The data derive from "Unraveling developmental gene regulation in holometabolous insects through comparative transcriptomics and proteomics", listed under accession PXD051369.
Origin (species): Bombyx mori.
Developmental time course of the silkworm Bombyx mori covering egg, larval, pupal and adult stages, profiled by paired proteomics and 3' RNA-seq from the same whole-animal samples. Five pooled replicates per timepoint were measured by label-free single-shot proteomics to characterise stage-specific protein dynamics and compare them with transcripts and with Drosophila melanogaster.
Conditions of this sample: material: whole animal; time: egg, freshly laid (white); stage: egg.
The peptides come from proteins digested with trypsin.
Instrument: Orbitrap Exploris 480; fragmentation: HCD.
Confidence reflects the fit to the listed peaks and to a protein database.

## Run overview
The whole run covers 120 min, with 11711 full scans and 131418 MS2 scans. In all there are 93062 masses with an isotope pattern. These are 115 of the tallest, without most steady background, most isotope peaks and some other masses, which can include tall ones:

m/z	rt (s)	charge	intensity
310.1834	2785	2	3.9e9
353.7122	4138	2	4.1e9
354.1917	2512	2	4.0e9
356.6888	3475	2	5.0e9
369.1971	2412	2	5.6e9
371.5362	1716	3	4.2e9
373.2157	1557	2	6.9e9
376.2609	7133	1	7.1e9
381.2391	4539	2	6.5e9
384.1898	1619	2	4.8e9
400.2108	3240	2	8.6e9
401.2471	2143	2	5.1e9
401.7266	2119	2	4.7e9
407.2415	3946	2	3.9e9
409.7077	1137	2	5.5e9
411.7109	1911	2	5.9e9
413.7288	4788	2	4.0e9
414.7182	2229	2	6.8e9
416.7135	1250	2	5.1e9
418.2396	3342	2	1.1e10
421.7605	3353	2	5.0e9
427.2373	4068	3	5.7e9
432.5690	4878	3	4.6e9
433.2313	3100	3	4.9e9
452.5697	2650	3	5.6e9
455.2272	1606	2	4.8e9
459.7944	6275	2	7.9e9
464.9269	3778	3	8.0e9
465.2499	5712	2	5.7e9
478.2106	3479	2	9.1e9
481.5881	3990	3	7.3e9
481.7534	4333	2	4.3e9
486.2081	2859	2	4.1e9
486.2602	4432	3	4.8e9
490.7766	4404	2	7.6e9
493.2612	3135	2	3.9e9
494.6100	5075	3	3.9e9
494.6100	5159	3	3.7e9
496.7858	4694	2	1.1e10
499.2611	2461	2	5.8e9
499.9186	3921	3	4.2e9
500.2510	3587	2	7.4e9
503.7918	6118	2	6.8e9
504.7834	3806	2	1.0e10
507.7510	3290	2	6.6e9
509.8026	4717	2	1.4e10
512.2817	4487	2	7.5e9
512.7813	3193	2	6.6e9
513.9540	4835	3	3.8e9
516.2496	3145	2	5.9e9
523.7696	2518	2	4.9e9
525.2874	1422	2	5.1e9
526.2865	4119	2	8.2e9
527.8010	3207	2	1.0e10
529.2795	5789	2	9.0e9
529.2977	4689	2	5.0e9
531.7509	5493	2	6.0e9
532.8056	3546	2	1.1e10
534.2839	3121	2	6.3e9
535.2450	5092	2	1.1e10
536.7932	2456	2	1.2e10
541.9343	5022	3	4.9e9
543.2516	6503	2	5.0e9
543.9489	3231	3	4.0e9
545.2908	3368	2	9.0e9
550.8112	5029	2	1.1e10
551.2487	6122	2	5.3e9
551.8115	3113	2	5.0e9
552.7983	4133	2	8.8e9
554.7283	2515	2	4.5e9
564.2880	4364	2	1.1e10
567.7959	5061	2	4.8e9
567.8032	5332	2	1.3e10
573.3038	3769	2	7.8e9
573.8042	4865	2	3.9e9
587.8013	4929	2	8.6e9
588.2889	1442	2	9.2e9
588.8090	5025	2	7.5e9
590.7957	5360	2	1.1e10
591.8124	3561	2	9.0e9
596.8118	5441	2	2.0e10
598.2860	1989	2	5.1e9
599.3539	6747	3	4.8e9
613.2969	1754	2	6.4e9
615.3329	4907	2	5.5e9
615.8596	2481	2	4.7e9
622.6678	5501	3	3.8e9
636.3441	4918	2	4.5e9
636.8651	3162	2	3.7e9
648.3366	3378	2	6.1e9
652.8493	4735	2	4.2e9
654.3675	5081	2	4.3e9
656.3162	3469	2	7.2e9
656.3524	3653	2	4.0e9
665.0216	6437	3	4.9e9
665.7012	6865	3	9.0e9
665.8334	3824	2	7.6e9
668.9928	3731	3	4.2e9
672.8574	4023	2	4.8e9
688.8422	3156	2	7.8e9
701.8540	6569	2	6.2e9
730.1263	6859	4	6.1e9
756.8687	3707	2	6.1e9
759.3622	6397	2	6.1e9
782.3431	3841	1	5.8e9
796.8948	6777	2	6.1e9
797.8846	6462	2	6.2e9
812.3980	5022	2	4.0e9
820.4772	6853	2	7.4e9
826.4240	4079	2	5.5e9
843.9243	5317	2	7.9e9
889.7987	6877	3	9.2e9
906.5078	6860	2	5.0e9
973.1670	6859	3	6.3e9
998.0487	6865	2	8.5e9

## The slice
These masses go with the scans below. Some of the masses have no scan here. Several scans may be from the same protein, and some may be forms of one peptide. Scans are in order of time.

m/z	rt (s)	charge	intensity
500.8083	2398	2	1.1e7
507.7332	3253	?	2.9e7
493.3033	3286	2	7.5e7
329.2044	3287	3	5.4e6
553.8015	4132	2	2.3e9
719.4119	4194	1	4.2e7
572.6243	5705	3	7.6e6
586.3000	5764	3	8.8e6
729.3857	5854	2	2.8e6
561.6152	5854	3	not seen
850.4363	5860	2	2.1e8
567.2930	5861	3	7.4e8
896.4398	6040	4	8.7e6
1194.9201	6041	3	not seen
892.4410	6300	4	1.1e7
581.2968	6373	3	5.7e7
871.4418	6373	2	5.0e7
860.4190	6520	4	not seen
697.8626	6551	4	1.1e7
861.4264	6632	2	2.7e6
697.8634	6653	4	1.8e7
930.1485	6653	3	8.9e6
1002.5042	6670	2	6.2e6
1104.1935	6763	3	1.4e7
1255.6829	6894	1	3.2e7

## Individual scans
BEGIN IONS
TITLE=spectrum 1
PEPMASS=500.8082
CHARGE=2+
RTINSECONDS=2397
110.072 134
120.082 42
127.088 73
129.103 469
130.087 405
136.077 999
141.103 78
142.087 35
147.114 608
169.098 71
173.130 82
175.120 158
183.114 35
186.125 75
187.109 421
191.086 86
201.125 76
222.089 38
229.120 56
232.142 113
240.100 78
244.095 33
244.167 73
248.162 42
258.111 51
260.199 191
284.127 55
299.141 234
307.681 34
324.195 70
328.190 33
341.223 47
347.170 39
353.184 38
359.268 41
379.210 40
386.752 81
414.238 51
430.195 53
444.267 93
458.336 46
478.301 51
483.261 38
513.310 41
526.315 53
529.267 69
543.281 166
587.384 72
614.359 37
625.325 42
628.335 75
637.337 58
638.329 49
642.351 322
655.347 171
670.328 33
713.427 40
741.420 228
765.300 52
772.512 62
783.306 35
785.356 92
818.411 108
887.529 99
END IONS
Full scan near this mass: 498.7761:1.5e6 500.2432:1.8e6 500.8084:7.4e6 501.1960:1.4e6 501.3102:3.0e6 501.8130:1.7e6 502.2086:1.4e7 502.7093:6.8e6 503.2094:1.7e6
Possible peptides:
1. LDK[Carbamidomethyl]EVVIK | likely
Protein: Apolipophorins (A0A8R2AKU9), if the peptide is right
Peak assignments:
m/z 129.103: y1-H2O
m/z 130.087: y1-NH3
m/z 147.114: y1
m/z 201.125: a2
m/z 229.120: b2
m/z 260.199: y2
m/z 328.190: int EVV
m/z 359.268: y3
m/z 386.752: y6^2
m/z 414.238: b3
m/z 430.195: int DK[Carbamidomethyl]E
m/z 444.267: y7^2
m/z 458.336: y4
m/z 513.310: int K[Carbamidomethyl]EVV
m/z 529.267: int DK[Carbamidomethyl]EV
m/z 543.281: b4
m/z 587.384: y5
m/z 614.359: a5
m/z 625.325: b5-NH3
m/z 642.351: b5
m/z 713.427: a6
m/z 741.420: b6
m/z 887.529: y7

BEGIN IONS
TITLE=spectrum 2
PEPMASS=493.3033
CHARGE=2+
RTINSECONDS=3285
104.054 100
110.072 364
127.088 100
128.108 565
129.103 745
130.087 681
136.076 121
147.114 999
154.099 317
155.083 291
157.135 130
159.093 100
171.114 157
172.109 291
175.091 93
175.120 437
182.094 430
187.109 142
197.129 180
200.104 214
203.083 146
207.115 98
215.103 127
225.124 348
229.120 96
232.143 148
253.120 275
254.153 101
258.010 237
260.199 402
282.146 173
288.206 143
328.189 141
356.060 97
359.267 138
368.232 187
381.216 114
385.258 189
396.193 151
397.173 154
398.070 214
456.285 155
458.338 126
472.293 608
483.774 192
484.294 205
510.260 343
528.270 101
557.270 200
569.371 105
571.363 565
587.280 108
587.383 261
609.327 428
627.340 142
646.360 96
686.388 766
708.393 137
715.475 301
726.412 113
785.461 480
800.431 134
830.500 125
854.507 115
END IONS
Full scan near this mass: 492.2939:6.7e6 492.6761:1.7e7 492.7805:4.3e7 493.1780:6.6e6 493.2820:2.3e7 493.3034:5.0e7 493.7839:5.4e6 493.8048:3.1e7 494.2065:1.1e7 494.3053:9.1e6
Possible peptides:
1. [Acetyl]-LDKEVVIK | probable
Protein: Apolipophorins (A0A8R2AKU9)
Peak assignments:
m/z 128.108: a1
m/z 129.103: y1-H2O
m/z 130.087: y1-NH3
m/z 147.114: y1
m/z 253.120: b2-H2O
m/z 260.199: y2
m/z 328.189: int EVV
m/z 359.267: y3
m/z 381.216: b3-H2O
m/z 456.285: int KEVV
m/z 458.338: y4
m/z 484.294: prec-H2O^2
m/z 510.260: b4-H2O
m/z 528.270: b4
m/z 569.371: y5-H2O
m/z 587.383: y5
m/z 609.327: b5-H2O
m/z 627.340: b5
m/z 708.393: b6-H2O
m/z 715.475: y6
m/z 726.412: b6
m/z 830.500: y7

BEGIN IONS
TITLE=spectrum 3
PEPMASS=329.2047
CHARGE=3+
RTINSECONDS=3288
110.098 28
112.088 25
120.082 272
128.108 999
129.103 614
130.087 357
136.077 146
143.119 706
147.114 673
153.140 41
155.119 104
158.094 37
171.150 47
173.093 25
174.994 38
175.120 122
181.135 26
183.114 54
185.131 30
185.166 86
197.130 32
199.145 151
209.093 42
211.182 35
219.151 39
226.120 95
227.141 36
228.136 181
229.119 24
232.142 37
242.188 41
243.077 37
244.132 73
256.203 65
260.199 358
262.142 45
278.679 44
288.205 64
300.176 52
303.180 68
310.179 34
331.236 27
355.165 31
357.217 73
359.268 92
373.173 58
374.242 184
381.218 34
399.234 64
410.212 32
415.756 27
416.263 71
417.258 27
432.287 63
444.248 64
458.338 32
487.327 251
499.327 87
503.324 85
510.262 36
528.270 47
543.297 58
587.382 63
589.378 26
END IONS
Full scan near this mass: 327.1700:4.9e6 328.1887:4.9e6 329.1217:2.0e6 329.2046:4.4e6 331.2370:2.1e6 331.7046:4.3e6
The same neutral mass as scan 2, at another charge and at about the same time. Shared peaks include that scan's b4, y1, y2, y3, y4 and y5.
Possible peptides:
1. [Acetyl]-LDKEVVIK | probable
Protein: Apolipophorins (A0A8R2AKU9)
Peak assignments:
m/z 128.108: a1
m/z 129.103: y1-H2O
m/z 130.087: y1-NH3
m/z 147.114: y1
m/z 242.188: y2-H2O
m/z 260.199: y2
m/z 355.165: int DKE-H2O
m/z 357.217: int KEV
m/z 359.268: y3
m/z 373.173: int DKE
m/z 381.218: b3-H2O
m/z 415.756: y7^2
m/z 458.338: y4
m/z 510.262: b4-H2O
m/z 528.270: b4
m/z 587.382: y5

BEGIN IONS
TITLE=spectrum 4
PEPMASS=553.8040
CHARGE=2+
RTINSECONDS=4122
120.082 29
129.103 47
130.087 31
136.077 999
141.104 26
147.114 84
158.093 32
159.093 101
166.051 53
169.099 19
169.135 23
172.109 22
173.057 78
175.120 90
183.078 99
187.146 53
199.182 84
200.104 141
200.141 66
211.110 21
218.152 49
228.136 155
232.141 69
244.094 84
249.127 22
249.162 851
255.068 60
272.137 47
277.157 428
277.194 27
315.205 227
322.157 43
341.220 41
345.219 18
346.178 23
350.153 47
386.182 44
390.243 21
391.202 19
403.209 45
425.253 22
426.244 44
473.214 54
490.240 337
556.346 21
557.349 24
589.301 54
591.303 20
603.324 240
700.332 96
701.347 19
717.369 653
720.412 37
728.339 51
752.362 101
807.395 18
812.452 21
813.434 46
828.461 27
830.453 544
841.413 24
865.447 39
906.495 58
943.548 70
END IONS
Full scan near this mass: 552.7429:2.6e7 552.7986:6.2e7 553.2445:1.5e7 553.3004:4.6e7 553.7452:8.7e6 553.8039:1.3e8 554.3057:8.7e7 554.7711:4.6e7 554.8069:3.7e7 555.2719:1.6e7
Possible peptides:
1. YLINISNNR | confident
Protein: Apolipophorins (A0A8R2AKU9)
Peak assignments:
m/z 136.077: imm Y
m/z 158.093: y1-NH3
m/z 175.120: y1
m/z 200.141: int IN-CO
m/z 228.136: int IN
m/z 249.162: a2
m/z 272.137: y2-NH3
m/z 277.157: b2
m/z 341.220: int LIN
m/z 386.182: y3-NH3
m/z 390.243: b3
m/z 403.209: y3
m/z 473.214: y4-NH3
m/z 490.240: y4
m/z 603.324: y5
m/z 717.369: y6
m/z 813.434: y7-NH3
m/z 830.453: y7
Probable second peptide in the scan: DGALYELDGR [z=2] - b2 173.057, y2 232.141, b3 244.094, y5 589.301, y6 752.362, y7 865.447

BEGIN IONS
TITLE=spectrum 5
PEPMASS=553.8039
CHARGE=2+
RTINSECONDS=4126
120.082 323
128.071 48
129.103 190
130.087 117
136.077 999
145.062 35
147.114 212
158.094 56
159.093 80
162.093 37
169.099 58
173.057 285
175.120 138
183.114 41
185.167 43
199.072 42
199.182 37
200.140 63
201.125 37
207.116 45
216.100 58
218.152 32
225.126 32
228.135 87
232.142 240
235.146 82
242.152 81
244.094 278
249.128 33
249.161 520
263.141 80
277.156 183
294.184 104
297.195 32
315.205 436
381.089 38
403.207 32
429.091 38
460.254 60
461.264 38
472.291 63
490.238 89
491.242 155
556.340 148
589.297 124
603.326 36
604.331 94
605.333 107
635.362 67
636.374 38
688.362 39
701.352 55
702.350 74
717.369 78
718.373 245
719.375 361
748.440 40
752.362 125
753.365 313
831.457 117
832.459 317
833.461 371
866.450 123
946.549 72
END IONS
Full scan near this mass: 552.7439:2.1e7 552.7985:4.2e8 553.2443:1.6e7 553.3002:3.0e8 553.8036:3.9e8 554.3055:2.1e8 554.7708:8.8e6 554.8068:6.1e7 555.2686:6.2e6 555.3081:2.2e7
Same precursor as scan 4 and at about the same time. Shared peaks include scan 4's b2, y1, y3, y4, y5 and y6.
Possible peptides:
1. YLINISNNR | confident
Protein: Apolipophorins (A0A8R2AKU9)
Peak assignments:
m/z 136.077: imm Y
m/z 158.094: y1-NH3
m/z 175.120: y1
m/z 249.161: a2
m/z 277.156: b2
m/z 403.207: y3
m/z 490.238: y4
m/z 603.326: y5
m/z 717.369: y6
Probable second peptide in the scan: DGALYELDGR [z=2] - b2 173.057, y2 232.142, b3 244.094, y4 460.254, y5 589.297, y6 752.362

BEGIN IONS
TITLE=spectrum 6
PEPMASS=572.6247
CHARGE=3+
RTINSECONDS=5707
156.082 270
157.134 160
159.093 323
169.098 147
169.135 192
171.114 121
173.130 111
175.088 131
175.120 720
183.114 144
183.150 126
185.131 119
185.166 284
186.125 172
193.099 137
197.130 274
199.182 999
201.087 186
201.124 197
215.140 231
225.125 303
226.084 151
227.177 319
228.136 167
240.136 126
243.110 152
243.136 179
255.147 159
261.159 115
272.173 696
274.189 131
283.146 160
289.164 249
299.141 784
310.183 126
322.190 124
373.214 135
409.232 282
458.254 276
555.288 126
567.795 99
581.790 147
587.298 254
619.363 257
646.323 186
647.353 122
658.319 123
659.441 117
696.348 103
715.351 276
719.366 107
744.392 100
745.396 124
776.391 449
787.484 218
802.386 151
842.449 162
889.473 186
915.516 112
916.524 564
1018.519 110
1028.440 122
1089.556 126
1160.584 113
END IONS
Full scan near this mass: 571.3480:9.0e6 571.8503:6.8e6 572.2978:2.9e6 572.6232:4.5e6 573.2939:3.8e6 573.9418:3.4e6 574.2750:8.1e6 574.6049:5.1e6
Possible peptides:
1. NQEAIAAEIGFFH[Oxidation]PR | unlikely
Protein: Apolipophorins (A0A8R2AKU9), if the peptide is right
Peak assignments:
m/z 175.120: y1
m/z 226.084: b2-NH3
m/z 243.110: b2
m/z 255.147: y2-NH3
m/z 272.173: y2
m/z 719.366: y5
m/z 776.391: y6
m/z 889.473: y7
m/z 1018.519: y8
m/z 1089.556: y9
m/z 1160.584: y10

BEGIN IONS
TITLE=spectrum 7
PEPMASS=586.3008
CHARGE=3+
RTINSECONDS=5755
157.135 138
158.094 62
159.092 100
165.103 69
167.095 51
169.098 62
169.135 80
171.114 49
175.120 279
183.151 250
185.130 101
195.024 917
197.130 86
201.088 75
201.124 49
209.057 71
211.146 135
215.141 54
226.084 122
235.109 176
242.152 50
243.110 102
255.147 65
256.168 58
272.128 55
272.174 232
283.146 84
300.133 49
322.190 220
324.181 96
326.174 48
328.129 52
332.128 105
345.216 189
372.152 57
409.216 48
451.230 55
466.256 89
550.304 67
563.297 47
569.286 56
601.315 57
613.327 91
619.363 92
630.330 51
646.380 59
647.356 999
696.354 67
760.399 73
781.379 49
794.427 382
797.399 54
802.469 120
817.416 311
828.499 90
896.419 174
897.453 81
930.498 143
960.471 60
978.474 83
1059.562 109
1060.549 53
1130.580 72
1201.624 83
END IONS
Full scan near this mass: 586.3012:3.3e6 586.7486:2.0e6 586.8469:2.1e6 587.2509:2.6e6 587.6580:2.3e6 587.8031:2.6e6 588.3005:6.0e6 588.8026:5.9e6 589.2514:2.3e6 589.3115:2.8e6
Possible peptides:
1. NQEAIAAEIGFFH[Carbamidomethyl]PR | likely
Protein: Apolipophorins (A0A8R2AKU9), if the peptide is right
Peak assignments:
m/z 158.094: y1-NH3
m/z 175.120: y1
m/z 226.084: b2-NH3
m/z 243.110: b2
m/z 255.147: y2-NH3
m/z 256.168: int AIA
m/z 272.128: int AAE
m/z 272.174: y2
m/z 372.152: b3
m/z 409.216: y6^2
m/z 466.256: y3
m/z 601.315: y10^2
m/z 613.327: y4
m/z 760.399: y5
m/z 817.416: y6
m/z 930.498: y7
m/z 1059.562: y8
m/z 1130.580: y9
m/z 1201.624: y10

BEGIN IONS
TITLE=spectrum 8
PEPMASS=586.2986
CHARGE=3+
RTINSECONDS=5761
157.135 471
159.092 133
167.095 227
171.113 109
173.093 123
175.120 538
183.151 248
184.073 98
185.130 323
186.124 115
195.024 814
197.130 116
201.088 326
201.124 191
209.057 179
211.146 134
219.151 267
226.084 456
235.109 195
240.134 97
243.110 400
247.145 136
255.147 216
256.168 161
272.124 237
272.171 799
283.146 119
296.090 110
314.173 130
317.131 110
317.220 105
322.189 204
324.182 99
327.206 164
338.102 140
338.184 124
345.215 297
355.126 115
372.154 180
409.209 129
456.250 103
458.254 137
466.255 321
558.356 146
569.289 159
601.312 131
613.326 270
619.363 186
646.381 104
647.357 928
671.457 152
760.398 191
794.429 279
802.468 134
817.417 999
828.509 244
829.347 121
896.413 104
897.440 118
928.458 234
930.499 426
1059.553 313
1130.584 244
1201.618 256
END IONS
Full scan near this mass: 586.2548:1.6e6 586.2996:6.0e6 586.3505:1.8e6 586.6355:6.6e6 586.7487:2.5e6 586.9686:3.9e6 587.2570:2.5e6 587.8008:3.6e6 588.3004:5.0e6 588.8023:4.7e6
Possible peptides:
1. NQEAIAAEIGFFH[Carbamidomethyl]PR | probable
Protein: Apolipophorins (A0A8R2AKU9)
Peak assignments:
m/z 175.120: y1
m/z 226.084: b2-NH3
m/z 243.110: b2
m/z 255.147: y2-NH3
m/z 256.168: int AIA
m/z 272.124: int AAE
m/z 272.171: y2
m/z 314.173: int EAI
m/z 327.206: int AIAA
m/z 355.126: b3-NH3
m/z 372.154: b3
m/z 409.209: y6^2
m/z 466.255: y3
m/z 601.312: y10^2
m/z 613.326: y4
m/z 760.398: y5
m/z 817.417: y6
m/z 930.499: y7
m/z 1059.553: y8
m/z 1130.584: y9
m/z 1201.618: y10

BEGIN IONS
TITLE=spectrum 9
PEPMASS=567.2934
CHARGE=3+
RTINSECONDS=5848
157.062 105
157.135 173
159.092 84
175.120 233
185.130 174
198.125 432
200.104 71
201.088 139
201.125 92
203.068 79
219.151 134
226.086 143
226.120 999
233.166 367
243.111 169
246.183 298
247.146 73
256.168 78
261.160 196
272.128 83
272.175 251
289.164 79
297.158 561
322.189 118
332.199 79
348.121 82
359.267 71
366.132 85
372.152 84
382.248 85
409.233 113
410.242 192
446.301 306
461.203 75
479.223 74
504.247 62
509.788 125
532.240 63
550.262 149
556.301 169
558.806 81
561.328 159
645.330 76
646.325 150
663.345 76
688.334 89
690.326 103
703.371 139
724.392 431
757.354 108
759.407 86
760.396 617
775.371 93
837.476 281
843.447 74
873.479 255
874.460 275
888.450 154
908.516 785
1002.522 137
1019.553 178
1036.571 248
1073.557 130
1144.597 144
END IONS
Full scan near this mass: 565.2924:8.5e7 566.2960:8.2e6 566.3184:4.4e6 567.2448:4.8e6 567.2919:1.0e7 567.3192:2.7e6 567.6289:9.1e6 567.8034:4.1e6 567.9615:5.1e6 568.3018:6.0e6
Against scan 8, the neutral mass is about 57.02 Da lighter. Recurring here: scan 8's b2, b3, y1 and y2. Shifted by that mass: that scan's y3 to 409.233, y4 to 556.301, y5 to 703.371, y6 to 760.396, y7 to 873.479.
Possible peptides:
1. NQEAIAAEIGFFHPR | confident
Protein: Apolipophorins (A0A8R2AKU9)
Peak assignments:
m/z 175.120: y1
m/z 226.086: b2-NH3
m/z 243.111: b2
m/z 256.168: int AIA
m/z 272.128: int AAE
m/z 272.175: y2
m/z 372.152: b3
m/z 409.233: y3
m/z 556.301: y4
m/z 703.371: y5
m/z 760.396: y6
m/z 873.479: y7
m/z 1002.522: y8
m/z 1073.557: y9
m/z 1144.597: y10

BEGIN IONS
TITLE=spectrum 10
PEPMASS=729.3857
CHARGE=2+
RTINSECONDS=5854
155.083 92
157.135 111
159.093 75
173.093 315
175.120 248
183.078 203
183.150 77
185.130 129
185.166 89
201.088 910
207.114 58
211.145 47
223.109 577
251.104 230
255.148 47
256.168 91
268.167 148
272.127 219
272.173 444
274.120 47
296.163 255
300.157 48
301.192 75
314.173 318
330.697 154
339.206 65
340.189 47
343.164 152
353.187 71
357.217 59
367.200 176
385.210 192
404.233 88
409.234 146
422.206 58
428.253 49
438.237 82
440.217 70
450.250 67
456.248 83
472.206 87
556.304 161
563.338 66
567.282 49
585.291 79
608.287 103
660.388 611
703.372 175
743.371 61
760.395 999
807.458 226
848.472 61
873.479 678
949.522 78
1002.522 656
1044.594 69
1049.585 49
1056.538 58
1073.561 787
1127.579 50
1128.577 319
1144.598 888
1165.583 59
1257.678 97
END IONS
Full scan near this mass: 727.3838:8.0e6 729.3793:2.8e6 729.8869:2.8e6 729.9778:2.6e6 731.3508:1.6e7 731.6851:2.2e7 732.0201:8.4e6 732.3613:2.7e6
Relative to scan 9, this peptide measures about 242.10 Da lighter. Recurring here: that scan's y3, y4, y5, y6, y7, y8, y9 and y10.
Possible peptides:
1. EAIAAEIGFFHPR | confident
Protein: Apolipophorins (A0A8R2AKU9)
Peak assignments:
m/z 157.135: int AI-CO
m/z 173.093: a2
m/z 175.120: y1
m/z 183.078: b2-H2O
m/z 185.130: int AI
m/z 201.088: b2
m/z 255.148: y2-NH3
m/z 256.168: int AIA
m/z 272.127: int AAE
m/z 272.173: y2
m/z 296.163: b3-H2O
m/z 300.157: int EIG
m/z 314.173: b3
m/z 357.217: a4
m/z 367.200: b4-H2O
m/z 385.210: b4
m/z 409.234: y3
m/z 428.253: a5
m/z 438.237: b5-H2O
m/z 456.248: b5
m/z 556.304: y4
m/z 567.282: b6-H2O
m/z 585.291: b6
m/z 703.372: y5
m/z 743.371: y6-NH3
m/z 760.395: y6
m/z 873.479: y7
m/z 1002.522: y8
m/z 1056.538: y9-NH3
m/z 1073.561: y9
m/z 1127.579: y10-NH3
m/z 1144.598: y10
m/z 1257.678: y11

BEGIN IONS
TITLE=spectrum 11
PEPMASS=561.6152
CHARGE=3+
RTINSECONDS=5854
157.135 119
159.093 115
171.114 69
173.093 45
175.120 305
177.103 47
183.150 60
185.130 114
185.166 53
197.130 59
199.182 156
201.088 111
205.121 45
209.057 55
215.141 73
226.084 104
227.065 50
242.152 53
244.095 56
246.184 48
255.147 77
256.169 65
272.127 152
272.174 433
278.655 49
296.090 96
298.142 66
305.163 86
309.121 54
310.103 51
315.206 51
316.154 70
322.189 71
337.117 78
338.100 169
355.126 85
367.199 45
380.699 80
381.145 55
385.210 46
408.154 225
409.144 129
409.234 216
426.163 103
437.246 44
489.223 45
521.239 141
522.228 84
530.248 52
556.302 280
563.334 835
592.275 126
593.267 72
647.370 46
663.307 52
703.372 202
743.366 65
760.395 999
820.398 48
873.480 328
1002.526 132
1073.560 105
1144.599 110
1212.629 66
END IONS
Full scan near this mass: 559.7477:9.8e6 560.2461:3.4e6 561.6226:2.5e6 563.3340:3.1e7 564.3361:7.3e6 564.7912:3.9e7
Possible peptides:
1. N[Ammonia-loss]QEAIAAEIGFFHPR | possible
2. NQ[Ammonia-loss]EAIAAEIGFFHPR | unlikely
3. QN[Ammonia-loss]EAIAAEIGFFHPR | unlikely
Protein: Apolipophorins (A0A8R2AKU9), if the peptide is right
Peak assignments for the leading candidate:
m/z 157.135: int AI-CO
m/z 171.114: int IG
m/z 173.093: int EA-CO
m/z 175.120: y1
m/z 185.130: int AI
m/z 201.088: int EA
m/z 205.121: y3^2
m/z 209.057: b2-NH3
m/z 226.084: b2
m/z 255.147: y2-NH3
m/z 256.169: int AIA
m/z 272.127: int AAE
m/z 272.174: y2
m/z 278.655: y4^2
m/z 337.117: b3-H2O
m/z 338.100: b3-NH3
m/z 355.126: b3
m/z 380.699: y6^2
m/z 385.210: int EAIA
m/z 408.154: b4-H2O
m/z 409.234: y3
m/z 426.163: b4
m/z 437.246: y7^2
m/z 521.239: b5-H2O
m/z 522.228: b5-NH3
m/z 556.302: y4
m/z 592.275: b6-H2O
m/z 703.372: y5
m/z 743.366: y6-NH3
m/z 760.395: y6
m/z 873.480: y7
m/z 1002.526: y8
m/z 1073.560: y9
m/z 1144.599: y10

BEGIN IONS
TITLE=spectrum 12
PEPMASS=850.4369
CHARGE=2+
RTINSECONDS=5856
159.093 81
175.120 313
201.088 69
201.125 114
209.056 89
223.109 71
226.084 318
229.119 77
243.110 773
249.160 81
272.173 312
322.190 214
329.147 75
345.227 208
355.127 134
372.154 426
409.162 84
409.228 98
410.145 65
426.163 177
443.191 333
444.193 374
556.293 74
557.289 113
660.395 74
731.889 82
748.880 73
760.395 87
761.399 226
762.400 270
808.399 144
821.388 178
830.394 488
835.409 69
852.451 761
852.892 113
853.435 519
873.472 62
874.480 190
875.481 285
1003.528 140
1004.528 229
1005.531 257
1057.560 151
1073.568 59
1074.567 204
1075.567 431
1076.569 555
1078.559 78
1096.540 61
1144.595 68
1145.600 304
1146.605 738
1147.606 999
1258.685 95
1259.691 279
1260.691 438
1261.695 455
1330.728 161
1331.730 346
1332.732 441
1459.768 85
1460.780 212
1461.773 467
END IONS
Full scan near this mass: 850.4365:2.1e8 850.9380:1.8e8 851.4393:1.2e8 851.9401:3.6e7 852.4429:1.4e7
The same neutral mass as scan 9, at another charge and at about the same time. Recurring here: that scan's b2, b3, y1, y2, y6, y7, y9 and y10.
Possible peptides:
1. NQEAIAAEIGFFHPR | confident
Protein: Apolipophorins (A0A8R2AKU9)
Peak assignments:
m/z 175.120: y1
m/z 226.084: b2-NH3
m/z 243.110: b2
m/z 272.173: y2
m/z 329.147: int QEA
m/z 355.127: b3-NH3
m/z 372.154: b3
m/z 426.163: b4-NH3
m/z 443.191: b4
m/z 760.395: y6
m/z 873.472: y7
m/z 1073.568: y9
m/z 1144.595: y10

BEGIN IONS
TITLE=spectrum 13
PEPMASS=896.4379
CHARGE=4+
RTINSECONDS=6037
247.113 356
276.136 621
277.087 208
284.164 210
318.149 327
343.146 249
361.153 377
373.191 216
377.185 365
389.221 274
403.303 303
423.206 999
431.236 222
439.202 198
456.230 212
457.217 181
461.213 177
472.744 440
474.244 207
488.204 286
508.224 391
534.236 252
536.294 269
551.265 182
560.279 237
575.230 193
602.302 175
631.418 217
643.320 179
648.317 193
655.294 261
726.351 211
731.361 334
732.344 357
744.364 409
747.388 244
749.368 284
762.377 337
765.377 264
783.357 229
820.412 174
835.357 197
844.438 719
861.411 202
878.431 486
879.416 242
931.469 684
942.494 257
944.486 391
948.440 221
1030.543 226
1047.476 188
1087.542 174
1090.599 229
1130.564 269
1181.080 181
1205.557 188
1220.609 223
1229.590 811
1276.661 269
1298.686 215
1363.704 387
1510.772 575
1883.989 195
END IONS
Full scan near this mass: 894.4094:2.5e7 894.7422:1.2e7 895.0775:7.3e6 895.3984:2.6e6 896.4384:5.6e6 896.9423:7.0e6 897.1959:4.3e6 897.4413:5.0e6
Possible peptides:
1. VM[Oxidation]ALETTVTYPTSSDSPYIFSGEAC[Carbamidomethyl]LDLDKKK | probable
Protein: Apolipophorins (A0A8R2AKU9)
Peak assignments:
m/z 247.113: b2
m/z 318.149: b3
m/z 403.303: y3
m/z 431.236: b4
m/z 461.213: int M[Oxidation]ALE
m/z 488.204: int PTSSD
m/z 560.279: b5
m/z 631.418: y5
m/z 643.320: b6-H2O
m/z 744.364: b7-H2O
m/z 747.388: y13-NH3^2
m/z 762.377: b7
m/z 942.494: y16^2
m/z 944.486: b9-H2O
m/z 1090.599: y9
m/z 1130.564: y20^2
m/z 1181.080: y21^2
m/z 1220.609: y22-H2O^2
m/z 1229.590: y22^2
m/z 1276.661: y11
m/z 1363.704: y12
m/z 1510.772: y13
m/z 1883.989: y16

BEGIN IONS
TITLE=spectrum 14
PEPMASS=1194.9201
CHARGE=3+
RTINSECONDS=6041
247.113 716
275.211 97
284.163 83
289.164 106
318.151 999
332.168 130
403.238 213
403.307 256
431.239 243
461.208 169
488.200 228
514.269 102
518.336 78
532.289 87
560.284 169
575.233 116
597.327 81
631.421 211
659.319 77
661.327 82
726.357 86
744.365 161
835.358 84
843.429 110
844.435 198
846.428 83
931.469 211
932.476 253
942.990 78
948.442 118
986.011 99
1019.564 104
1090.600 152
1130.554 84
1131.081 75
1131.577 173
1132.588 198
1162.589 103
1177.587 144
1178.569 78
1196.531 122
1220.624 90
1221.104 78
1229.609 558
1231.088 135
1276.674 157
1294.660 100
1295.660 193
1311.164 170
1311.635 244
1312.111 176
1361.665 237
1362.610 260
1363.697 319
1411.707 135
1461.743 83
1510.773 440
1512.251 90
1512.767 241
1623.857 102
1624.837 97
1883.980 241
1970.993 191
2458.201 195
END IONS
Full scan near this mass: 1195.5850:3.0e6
The same neutral mass as scan 13, at another charge and at about the same time. Recurring here: that scan's y5, y9, y11, y12, y13, y16, y20^2 and y22^2.
Possible peptides:
1. VM[Oxidation]ALETTVTYPTSSDSPYIFSGEAC[Carbamidomethyl]LDLDKKK | confident
Protein: Apolipophorins (A0A8R2AKU9)
Peak assignments:
m/z 247.113: b2
m/z 275.211: y2
m/z 318.151: b3
m/z 332.168: int M[Oxidation]AL
m/z 403.238: a4
m/z 403.307: y3
m/z 431.239: b4
m/z 461.208: int M[Oxidation]ALE
m/z 488.200: int PTSSD
m/z 518.336: y4
m/z 532.289: a5
m/z 560.284: b5
m/z 575.233: int PTSSDS
m/z 597.327: b6-CH4SO
m/z 631.421: y5
m/z 661.327: b6
m/z 744.365: b7-H2O
m/z 843.429: b8-H2O
m/z 986.011: y17^2
m/z 1019.564: y8
m/z 1090.600: y9
m/z 1130.554: y20^2
m/z 1221.104: y22-NH3^2
m/z 1229.609: y22^2
m/z 1276.674: y11
m/z 1361.665: y24^2
m/z 1363.697: y12
m/z 1461.743: y26^2
m/z 1510.773: y13
m/z 1512.251: y27^2
m/z 1623.857: y14
m/z 1883.980: y16
m/z 1970.993: y17
m/z 2458.201: y22

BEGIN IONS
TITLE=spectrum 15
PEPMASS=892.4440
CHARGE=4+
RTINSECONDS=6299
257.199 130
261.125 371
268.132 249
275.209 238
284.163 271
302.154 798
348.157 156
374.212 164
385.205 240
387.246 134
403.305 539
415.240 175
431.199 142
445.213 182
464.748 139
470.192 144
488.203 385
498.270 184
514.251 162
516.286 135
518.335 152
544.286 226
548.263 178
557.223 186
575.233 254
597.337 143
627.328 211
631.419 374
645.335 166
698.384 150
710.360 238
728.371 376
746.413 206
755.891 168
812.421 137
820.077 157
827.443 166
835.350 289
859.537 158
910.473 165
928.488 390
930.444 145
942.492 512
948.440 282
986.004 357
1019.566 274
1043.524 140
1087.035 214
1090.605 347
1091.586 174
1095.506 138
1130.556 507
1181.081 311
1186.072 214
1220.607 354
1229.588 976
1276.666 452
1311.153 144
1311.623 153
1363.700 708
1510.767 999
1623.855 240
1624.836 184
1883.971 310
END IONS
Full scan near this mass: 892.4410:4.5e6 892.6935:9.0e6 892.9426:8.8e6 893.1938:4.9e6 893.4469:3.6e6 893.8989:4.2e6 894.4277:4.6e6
Relative to scan 13, this peptide measures about 15.98 Da lighter. Recurring here: scan 13's y11, y12, y13, y16, y16^2, y20^2, y21^2 and y22^2.
Possible peptides:
1. VMALETTVTYPTSSDSPYIFSGEAC[Carbamidomethyl]LDLDKKK | confident
Protein: Apolipophorins (A0A8R2AKU9)
Peak assignments:
m/z 257.199: y2-H2O
m/z 261.125: int YP
m/z 275.209: y2
m/z 302.154: b3
m/z 348.157: int SPY
m/z 374.212: int PYI
m/z 387.246: a4
m/z 403.305: y3
m/z 415.240: b4
m/z 445.213: int MALE
m/z 488.203: int PTSSD
m/z 516.286: a5
m/z 518.335: y4
m/z 544.286: b5
m/z 575.233: int PTSSDS
m/z 627.328: b6-H2O
m/z 631.419: y5
m/z 645.335: b6
m/z 728.371: b7-H2O
m/z 755.891: y13^2
m/z 812.421: y14^2
m/z 820.077: y22^3
m/z 827.443: b8-H2O
m/z 859.537: y7
m/z 928.488: b9-H2O
m/z 942.492: y16^2
m/z 986.004: y17^2
m/z 1019.566: y8
m/z 1043.524: y18^2
m/z 1087.035: y19^2
m/z 1090.605: y9
m/z 1130.556: y20^2
m/z 1181.081: y21^2
m/z 1220.607: y22-H2O^2
m/z 1229.588: y22^2
m/z 1276.666: y11
m/z 1311.153: y23^2
m/z 1363.700: y12
m/z 1510.767: y13
m/z 1623.855: y14
m/z 1883.971: y16

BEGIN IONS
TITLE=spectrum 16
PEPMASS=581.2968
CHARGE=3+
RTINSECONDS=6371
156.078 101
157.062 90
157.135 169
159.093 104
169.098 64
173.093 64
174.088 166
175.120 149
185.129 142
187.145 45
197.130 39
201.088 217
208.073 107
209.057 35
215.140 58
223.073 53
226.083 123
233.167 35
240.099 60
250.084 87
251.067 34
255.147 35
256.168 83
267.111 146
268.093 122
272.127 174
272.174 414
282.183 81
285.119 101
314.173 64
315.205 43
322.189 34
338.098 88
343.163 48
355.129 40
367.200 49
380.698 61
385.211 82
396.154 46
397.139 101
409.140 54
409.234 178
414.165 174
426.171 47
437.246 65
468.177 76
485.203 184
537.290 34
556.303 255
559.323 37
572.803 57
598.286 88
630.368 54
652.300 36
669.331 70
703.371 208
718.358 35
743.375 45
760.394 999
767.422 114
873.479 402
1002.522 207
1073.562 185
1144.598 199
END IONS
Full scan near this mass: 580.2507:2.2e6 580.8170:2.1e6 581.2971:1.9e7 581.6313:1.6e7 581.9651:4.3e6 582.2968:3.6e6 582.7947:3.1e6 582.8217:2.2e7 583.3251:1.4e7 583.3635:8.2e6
Against scan 12, the neutral mass is about 42.01 Da heavier. Recurring here: scan 12's y1, y2, y6, y7, y9 and y10. Shifted by that mass: that scan's b2 to 285.119, b3 to 414.165, b4 to 485.203.
Possible peptides:
1. [Acetyl]-NQEAIAAEIGFFHPR | probable
Protein: Apolipophorins (A0A8R2AKU9)
Peak assignments:
m/z 157.062: b1
m/z 157.135: int AI-CO
m/z 173.093: int EA-CO
m/z 175.120: y1
m/z 185.129: int AI
m/z 201.088: int EA
m/z 255.147: y2-NH3
m/z 256.168: int AIA
m/z 267.111: b2-H2O
m/z 268.093: b2-NH3
m/z 272.127: int AAE
m/z 272.174: y2
m/z 285.119: b2
m/z 314.173: int EAI
m/z 380.698: y6^2
m/z 385.211: int EAIA
m/z 396.154: b3-H2O
m/z 397.139: b3-NH3
m/z 409.234: y3
m/z 414.165: b3
m/z 437.246: y7^2
m/z 468.177: b4-NH3
m/z 485.203: b4
m/z 556.303: y4
m/z 572.803: y10^2
m/z 598.286: b5
m/z 652.300: b6-NH3
m/z 669.331: b6
m/z 703.371: y5
m/z 743.375: y6-NH3
m/z 760.394: y6
m/z 873.479: y7
m/z 1002.522: y8
m/z 1073.562: y9
m/z 1144.598: y10

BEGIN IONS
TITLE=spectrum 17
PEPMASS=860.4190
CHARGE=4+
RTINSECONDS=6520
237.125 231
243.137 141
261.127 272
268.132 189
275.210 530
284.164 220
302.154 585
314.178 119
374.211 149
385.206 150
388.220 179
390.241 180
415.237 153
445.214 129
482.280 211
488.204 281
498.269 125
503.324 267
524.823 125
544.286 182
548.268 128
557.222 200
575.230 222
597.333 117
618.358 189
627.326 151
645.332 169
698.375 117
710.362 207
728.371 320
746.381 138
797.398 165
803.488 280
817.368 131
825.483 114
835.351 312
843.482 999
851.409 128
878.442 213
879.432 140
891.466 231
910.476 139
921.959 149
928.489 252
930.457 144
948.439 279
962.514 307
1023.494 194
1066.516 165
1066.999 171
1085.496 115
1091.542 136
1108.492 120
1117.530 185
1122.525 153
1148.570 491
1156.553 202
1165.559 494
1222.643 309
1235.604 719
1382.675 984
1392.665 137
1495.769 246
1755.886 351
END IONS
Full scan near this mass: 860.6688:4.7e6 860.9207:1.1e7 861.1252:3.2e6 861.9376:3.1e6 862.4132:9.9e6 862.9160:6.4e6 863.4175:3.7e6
Against scan 15, the neutral mass is about 128.10 Da lighter. The peaks in common include that scan's b3, b4, b5, b6 and y2. Moved by the same mass: that scan's y4 to 390.241 (y3 here), y5 to 503.324 (y4 here), y8 to 891.466 (y7 here), y9 to 962.514 (y8 here), y11 to 1148.570 (y10 here).
Possible peptides:
1. VMALETTVTYPTSSDSPYIFSGEAC[Carbamidomethyl]LDLDKK | confident
Protein: Apolipophorins (A0A8R2AKU9)
Peak assignments:
m/z 243.137: int LE
m/z 261.127: int YP
m/z 275.210: y2
m/z 302.154: b3
m/z 374.211: int PYI
m/z 390.241: y3
m/z 415.237: b4
m/z 445.214: int MALE
m/z 488.204: int PTSSD
m/z 503.324: y4
m/z 544.286: b5
m/z 618.358: y5
m/z 627.326: b6-H2O
m/z 645.332: b6
m/z 728.371: b7-H2O
m/z 746.381: b7
m/z 878.442: y15^2
m/z 891.466: y7
m/z 921.959: y16^2
m/z 928.489: b9-H2O
m/z 962.514: y8
m/z 1066.516: y19^2
m/z 1091.542: y9
m/z 1148.570: y10
m/z 1156.553: y21-H2O^2
m/z 1165.559: y21^2
m/z 1235.604: y11
m/z 1382.675: y12
m/z 1495.769: y13
m/z 1755.886: y15

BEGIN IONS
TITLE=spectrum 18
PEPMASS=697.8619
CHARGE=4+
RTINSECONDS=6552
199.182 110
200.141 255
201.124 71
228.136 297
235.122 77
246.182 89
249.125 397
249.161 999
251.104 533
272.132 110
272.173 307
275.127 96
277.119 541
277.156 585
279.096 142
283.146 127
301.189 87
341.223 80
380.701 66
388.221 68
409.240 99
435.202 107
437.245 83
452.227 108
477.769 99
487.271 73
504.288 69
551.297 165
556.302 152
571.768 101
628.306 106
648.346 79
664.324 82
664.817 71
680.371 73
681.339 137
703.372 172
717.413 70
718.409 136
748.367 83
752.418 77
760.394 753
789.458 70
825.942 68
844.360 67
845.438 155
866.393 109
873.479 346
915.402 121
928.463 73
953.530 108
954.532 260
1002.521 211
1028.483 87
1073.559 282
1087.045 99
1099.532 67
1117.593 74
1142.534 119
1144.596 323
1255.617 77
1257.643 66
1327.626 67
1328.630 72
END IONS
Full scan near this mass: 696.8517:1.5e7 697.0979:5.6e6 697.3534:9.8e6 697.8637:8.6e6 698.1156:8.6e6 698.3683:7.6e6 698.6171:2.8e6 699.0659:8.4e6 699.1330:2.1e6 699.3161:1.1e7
Possible peptides:
1. YLINISNNRN[Deamidated]QEAIAAEIGFFHPR | unlikely
2. YLINISNN[Deamidated]RNQEAIAAEIGFFHPR | unlikely
3. YLINISN[Deamidated]NRNQEAIAAEIGFFHPR | unlikely
4. YLINISNNRNQ[Deamidated]EAIAAEIGFFHPR | unlikely
Protein: Apolipophorins (A0A8R2AKU9), if the peptide is right
Peak assignments for the leading candidate:
m/z 200.141: int IN-CO
m/z 201.124: int IS
m/z 228.136: int IN
m/z 235.122: int HP
m/z 249.161: a2
m/z 272.173: y2
m/z 277.156: b2
m/z 341.223: int LIN
m/z 380.701: y6^2
m/z 437.245: y7^2
m/z 504.288: b4
m/z 556.302: y4
m/z 703.372: y5
m/z 760.394: y6
m/z 873.479: y7
m/z 1002.521: y8
m/z 1073.559: y9
m/z 1144.596: y10

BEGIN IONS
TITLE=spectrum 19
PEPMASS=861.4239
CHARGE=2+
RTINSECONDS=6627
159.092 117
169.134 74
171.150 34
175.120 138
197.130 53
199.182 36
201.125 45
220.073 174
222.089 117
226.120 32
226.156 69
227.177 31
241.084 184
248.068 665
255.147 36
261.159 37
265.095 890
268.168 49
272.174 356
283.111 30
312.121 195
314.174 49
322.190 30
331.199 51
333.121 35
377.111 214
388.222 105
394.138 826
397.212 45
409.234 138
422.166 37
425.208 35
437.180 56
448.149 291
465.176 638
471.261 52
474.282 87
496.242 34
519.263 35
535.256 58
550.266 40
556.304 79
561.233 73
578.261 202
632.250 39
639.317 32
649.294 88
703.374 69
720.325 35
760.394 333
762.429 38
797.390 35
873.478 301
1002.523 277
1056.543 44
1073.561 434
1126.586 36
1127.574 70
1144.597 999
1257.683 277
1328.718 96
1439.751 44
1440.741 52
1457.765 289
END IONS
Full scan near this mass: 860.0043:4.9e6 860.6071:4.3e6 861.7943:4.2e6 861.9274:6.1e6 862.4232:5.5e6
Possible peptides: no confident match

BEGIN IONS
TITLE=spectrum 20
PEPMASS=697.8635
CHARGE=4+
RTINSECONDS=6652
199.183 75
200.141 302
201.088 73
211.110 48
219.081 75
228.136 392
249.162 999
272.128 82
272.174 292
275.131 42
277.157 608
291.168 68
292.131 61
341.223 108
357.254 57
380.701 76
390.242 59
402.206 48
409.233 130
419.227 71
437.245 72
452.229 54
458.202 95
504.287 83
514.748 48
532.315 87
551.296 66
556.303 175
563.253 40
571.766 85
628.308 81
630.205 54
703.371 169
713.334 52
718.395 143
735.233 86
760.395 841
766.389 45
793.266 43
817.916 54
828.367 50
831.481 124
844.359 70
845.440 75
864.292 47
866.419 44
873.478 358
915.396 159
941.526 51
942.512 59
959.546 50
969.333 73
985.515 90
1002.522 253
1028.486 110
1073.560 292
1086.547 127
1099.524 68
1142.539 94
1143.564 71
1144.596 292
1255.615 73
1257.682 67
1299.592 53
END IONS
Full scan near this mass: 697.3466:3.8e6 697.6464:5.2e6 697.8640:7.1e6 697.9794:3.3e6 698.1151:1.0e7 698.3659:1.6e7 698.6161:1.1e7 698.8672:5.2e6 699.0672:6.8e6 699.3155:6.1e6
Compared with scan 12, the neutral mass is about 1088.57 Da heavier. The peaks in common include that scan's y2, y6, y7, y9 and y10.
Possible peptides:
1. YLINISN[Deamidated]NRNQEAIAAEIGFFHPR | possible
2. YLINISNNRN[Deamidated]QEAIAAEIGFFHPR | unlikely
3. YLINISNN[Deamidated]RNQEAIAAEIGFFHPR | unlikely
The fragments leave the site open.
Protein: Apolipophorins (A0A8R2AKU9)
Peak assignments for the leading candidate:
m/z 200.141: int IN-CO
m/z 201.088: int EA
m/z 228.136: int IN
m/z 249.162: a2
m/z 272.128: int AAE
m/z 272.174: y2
m/z 277.157: b2
m/z 341.223: int LIN
m/z 380.701: y6^2
m/z 390.242: b3
m/z 409.233: y3
m/z 437.245: y7^2
m/z 504.287: b4
m/z 556.303: y4
m/z 703.371: y5
m/z 760.395: y6
m/z 766.389: b13^2
m/z 873.478: y7
m/z 985.515: y17^2
m/z 1002.522: y8
m/z 1073.560: y9
m/z 1086.547: y19^2
m/z 1144.596: y10
m/z 1257.682: y11

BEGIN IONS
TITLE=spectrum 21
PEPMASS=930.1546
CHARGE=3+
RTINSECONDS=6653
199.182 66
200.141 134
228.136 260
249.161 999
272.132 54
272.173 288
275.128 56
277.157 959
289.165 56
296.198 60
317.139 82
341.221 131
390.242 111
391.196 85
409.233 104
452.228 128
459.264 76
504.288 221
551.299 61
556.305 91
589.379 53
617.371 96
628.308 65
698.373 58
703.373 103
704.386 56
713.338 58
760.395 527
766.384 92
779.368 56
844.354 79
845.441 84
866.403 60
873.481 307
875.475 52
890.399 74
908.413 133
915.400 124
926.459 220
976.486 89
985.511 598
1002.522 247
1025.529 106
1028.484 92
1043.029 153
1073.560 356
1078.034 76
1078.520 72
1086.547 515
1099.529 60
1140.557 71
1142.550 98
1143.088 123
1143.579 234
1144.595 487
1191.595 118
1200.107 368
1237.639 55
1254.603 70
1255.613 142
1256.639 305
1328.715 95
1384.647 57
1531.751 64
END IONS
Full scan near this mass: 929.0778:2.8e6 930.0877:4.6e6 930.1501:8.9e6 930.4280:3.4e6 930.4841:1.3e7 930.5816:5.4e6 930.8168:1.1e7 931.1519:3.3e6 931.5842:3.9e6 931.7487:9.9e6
Compared with scan 12, this peptide measures about 1088.58 Da heavier. Recurring here: that scan's y2, y6, y7, y9 and y10. Moved by the same mass: scan 12's b4 to 1531.751 (b13 here).
Possible peptides:
1. YLINISN[Deamidated]NRNQEAIAAEIGFFHPR | probable
Protein: Apolipophorins (A0A8R2AKU9)
Peak assignments:
m/z 200.141: int IN-CO
m/z 228.136: int IN
m/z 249.161: a2
m/z 272.173: y2
m/z 277.157: b2
m/z 341.221: int LIN
m/z 390.242: b3
m/z 409.233: y3
m/z 504.288: b4
m/z 556.305: y4
m/z 589.379: a5
m/z 617.371: b5
m/z 703.373: y5
m/z 760.395: y6
m/z 766.384: b13^2
m/z 873.481: y7
m/z 985.511: y17^2
m/z 1002.522: y8
m/z 1043.029: y18^2
m/z 1073.560: y9
m/z 1078.034: y19-NH3^2
m/z 1086.547: y19^2
m/z 1143.088: y20^2
m/z 1144.595: y10
m/z 1191.595: y21-NH3^2
m/z 1200.107: y21^2
m/z 1256.639: y22^2
m/z 1328.715: y12
m/z 1531.751: b13

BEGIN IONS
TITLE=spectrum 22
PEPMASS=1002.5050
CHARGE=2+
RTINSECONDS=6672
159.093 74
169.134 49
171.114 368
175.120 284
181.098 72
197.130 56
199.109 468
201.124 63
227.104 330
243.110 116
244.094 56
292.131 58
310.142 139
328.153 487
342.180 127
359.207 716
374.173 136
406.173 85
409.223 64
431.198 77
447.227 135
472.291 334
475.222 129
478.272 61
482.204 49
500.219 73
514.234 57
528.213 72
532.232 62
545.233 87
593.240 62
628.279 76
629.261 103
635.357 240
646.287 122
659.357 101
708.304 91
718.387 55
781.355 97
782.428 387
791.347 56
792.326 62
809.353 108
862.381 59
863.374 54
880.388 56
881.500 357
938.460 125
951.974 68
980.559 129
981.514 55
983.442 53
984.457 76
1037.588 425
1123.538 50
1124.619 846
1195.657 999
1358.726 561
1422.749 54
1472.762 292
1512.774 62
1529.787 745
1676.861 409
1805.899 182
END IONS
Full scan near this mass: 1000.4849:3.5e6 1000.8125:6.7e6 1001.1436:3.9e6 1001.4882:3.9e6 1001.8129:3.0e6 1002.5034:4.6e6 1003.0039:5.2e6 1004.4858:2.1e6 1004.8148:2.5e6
Possible peptides:
1. TPEFGNYASGVVFYLPSR | confident
Protein: Apolipophorins (A0A8R2AKU9)
Peak assignments:
m/z 171.114: a2
m/z 175.120: y1
m/z 181.098: b2-H2O
m/z 199.109: b2
m/z 227.104: int PE
m/z 310.142: b3-H2O
m/z 328.153: b3
m/z 342.180: y3-NH3
m/z 359.207: y3
m/z 374.173: int PEF
m/z 406.173: int GNYA
m/z 431.198: int PEFG
m/z 447.227: a4
m/z 472.291: y4
m/z 475.222: b4
m/z 482.204: int FGNY
m/z 514.234: b5-H2O
m/z 628.279: b6-H2O
m/z 629.261: b6-NH3
m/z 635.357: y5
m/z 646.287: b6
m/z 708.304: int PEFGNY
m/z 781.355: a7
m/z 782.428: y6
m/z 791.347: b7-H2O
m/z 792.326: b7-NH3
m/z 809.353: b7
m/z 862.381: b8-H2O
m/z 880.388: b8
m/z 881.500: y7
m/z 951.974: y17^2
m/z 980.559: y8
m/z 1037.588: y9
m/z 1124.619: y10
m/z 1195.657: y11
m/z 1358.726: y12
m/z 1472.762: y13
m/z 1512.774: y14-NH3
m/z 1529.787: y14
m/z 1676.861: y15
m/z 1805.899: y16

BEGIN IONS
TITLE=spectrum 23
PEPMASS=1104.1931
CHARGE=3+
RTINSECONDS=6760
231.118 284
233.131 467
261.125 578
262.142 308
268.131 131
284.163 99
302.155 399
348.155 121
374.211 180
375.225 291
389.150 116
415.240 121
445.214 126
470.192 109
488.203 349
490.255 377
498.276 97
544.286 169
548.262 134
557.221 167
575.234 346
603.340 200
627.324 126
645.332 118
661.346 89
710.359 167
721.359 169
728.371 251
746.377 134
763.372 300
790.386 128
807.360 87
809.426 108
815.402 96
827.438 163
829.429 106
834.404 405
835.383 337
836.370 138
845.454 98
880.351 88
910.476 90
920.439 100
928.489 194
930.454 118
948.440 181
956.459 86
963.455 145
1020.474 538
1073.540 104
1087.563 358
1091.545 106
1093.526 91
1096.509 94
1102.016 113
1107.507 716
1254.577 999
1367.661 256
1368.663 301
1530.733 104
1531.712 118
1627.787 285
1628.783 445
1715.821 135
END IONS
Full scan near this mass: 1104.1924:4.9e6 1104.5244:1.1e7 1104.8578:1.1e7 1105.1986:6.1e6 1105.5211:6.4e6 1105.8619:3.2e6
Relative to scan 17, the neutral mass is about 128.09 Da lighter. Recurring here: scan 17's b3, b4, b5, b6 and b7. Moved by the same mass: scan 17's y4 to 375.225 (y3 here), y7 to 763.372 (y6 here), y9 to 963.455 (y8 here), y10 to 1020.474 (y9 here), y11 to 1107.507 (y10 here).
Possible peptides:
1. VMALETTVTYPTSSDSPYIFSGEAC[Carbamidomethyl]LDLDK | confident
Protein: Apolipophorins (A0A8R2AKU9)
Peak assignments:
m/z 231.118: b2
m/z 233.131: int YP-CO
m/z 261.125: int YP
m/z 262.142: y2
m/z 302.155: b3
m/z 348.155: int SPY
m/z 374.211: int PYI
m/z 375.225: y3
m/z 389.150: int C[Carbamidomethyl]LD
m/z 415.240: b4
m/z 445.214: int MALE
m/z 488.203: int PTSSD
m/z 490.255: y4
m/z 544.286: b5
m/z 575.234: int PTSSDS
m/z 603.340: y5
m/z 627.324: b6-H2O
m/z 645.332: b6
m/z 728.371: b7-H2O
m/z 746.377: b7
m/z 763.372: y6
m/z 827.438: b8-H2O
m/z 834.404: y7
m/z 845.454: b8
m/z 928.489: b9-H2O
m/z 963.455: y8
m/z 1020.474: y9
m/z 1091.545: b10-H2O
m/z 1107.507: y10
m/z 1254.577: y11
m/z 1367.661: y12
m/z 1368.663: y12+i
m/z 1530.733: y13
m/z 1531.712: y28-H2O^2
m/z 1627.787: y14
m/z 1628.783: y14+i

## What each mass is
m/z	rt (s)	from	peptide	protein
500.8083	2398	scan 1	LDK[Carbamidomethyl]EVVIK (uncertain)	Apolipophorins (A0A8R2AKU9), if the peptide is right
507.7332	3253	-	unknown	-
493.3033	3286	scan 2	[Acetyl]-LDKEVVIK	Apolipophorins (A0A8R2AKU9)
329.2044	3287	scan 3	[Acetyl]-LDKEVVIK	Apolipophorins (A0A8R2AKU9)
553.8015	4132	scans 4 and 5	YLINISNNR	Apolipophorins (A0A8R2AKU9)
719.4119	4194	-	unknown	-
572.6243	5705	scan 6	NQEAIAAEIGFFH[Oxidation]PR (only a guess)	Apolipophorins (A0A8R2AKU9), if the peptide is right
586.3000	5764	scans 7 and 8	NQEAIAAEIGFFH[Carbamidomethyl]PR	Apolipophorins (A0A8R2AKU9)
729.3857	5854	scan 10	EAIAAEIGFFHPR	Apolipophorins (A0A8R2AKU9)
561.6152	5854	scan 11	N[Ammonia-loss]QEAIAAEIGFFHPR (only a guess)	Apolipophorins (A0A8R2AKU9), if the peptide is right
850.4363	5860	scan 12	NQEAIAAEIGFFHPR	Apolipophorins (A0A8R2AKU9)
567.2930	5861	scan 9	NQEAIAAEIGFFHPR	Apolipophorins (A0A8R2AKU9)
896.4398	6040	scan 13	VM[Oxidation]ALETTVTYPTSSDSPYIFSGEAC[Carbamidomethyl]LDLDKKK	Apolipophorins (A0A8R2AKU9)
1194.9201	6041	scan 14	VM[Oxidation]ALETTVTYPTSSDSPYIFSGEAC[Carbamidomethyl]LDLDKKK	Apolipophorins (A0A8R2AKU9)
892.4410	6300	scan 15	VMALETTVTYPTSSDSPYIFSGEAC[Carbamidomethyl]LDLDKKK	Apolipophorins (A0A8R2AKU9)
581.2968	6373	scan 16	[Acetyl]-NQEAIAAEIGFFHPR	Apolipophorins (A0A8R2AKU9)
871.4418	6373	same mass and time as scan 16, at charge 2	[Acetyl]-NQEAIAAEIGFFHPR	Apolipophorins (A0A8R2AKU9)
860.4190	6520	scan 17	VMALETTVTYPTSSDSPYIFSGEAC[Carbamidomethyl]LDLDKK	Apolipophorins (A0A8R2AKU9)
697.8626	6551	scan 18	YLINISNNRN[Deamidated]QEAIAAEIGFFHPR (only a guess)	Apolipophorins (A0A8R2AKU9), if the peptide is right
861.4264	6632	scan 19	unknown	-
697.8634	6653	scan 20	YLINISN[Deamidated]NRNQEAIAAEIGFFHPR (site uncertain)	Apolipophorins (A0A8R2AKU9)
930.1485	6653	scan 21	YLINISN[Deamidated]NRNQEAIAAEIGFFHPR	Apolipophorins (A0A8R2AKU9)
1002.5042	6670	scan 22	TPEFGNYASGVVFYLPSR	Apolipophorins (A0A8R2AKU9)
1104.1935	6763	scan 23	VMALETTVTYPTSSDSPYIFSGEAC[Carbamidomethyl]LDLDK	Apolipophorins (A0A8R2AKU9)
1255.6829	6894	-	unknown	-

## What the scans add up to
- Scans 2, 3, 4, 5, 8, 9, 10, 12, 13, 14, 15, 16, 17, 20, 21, 22 and 23: 9 peptides of Apolipophorins (A0A8R2AKU9). These scans cover residues 2136-2185 and 2194-2225 of its 3314 residues. Scans 1, 6, 7, 11 and 18 may belong here too.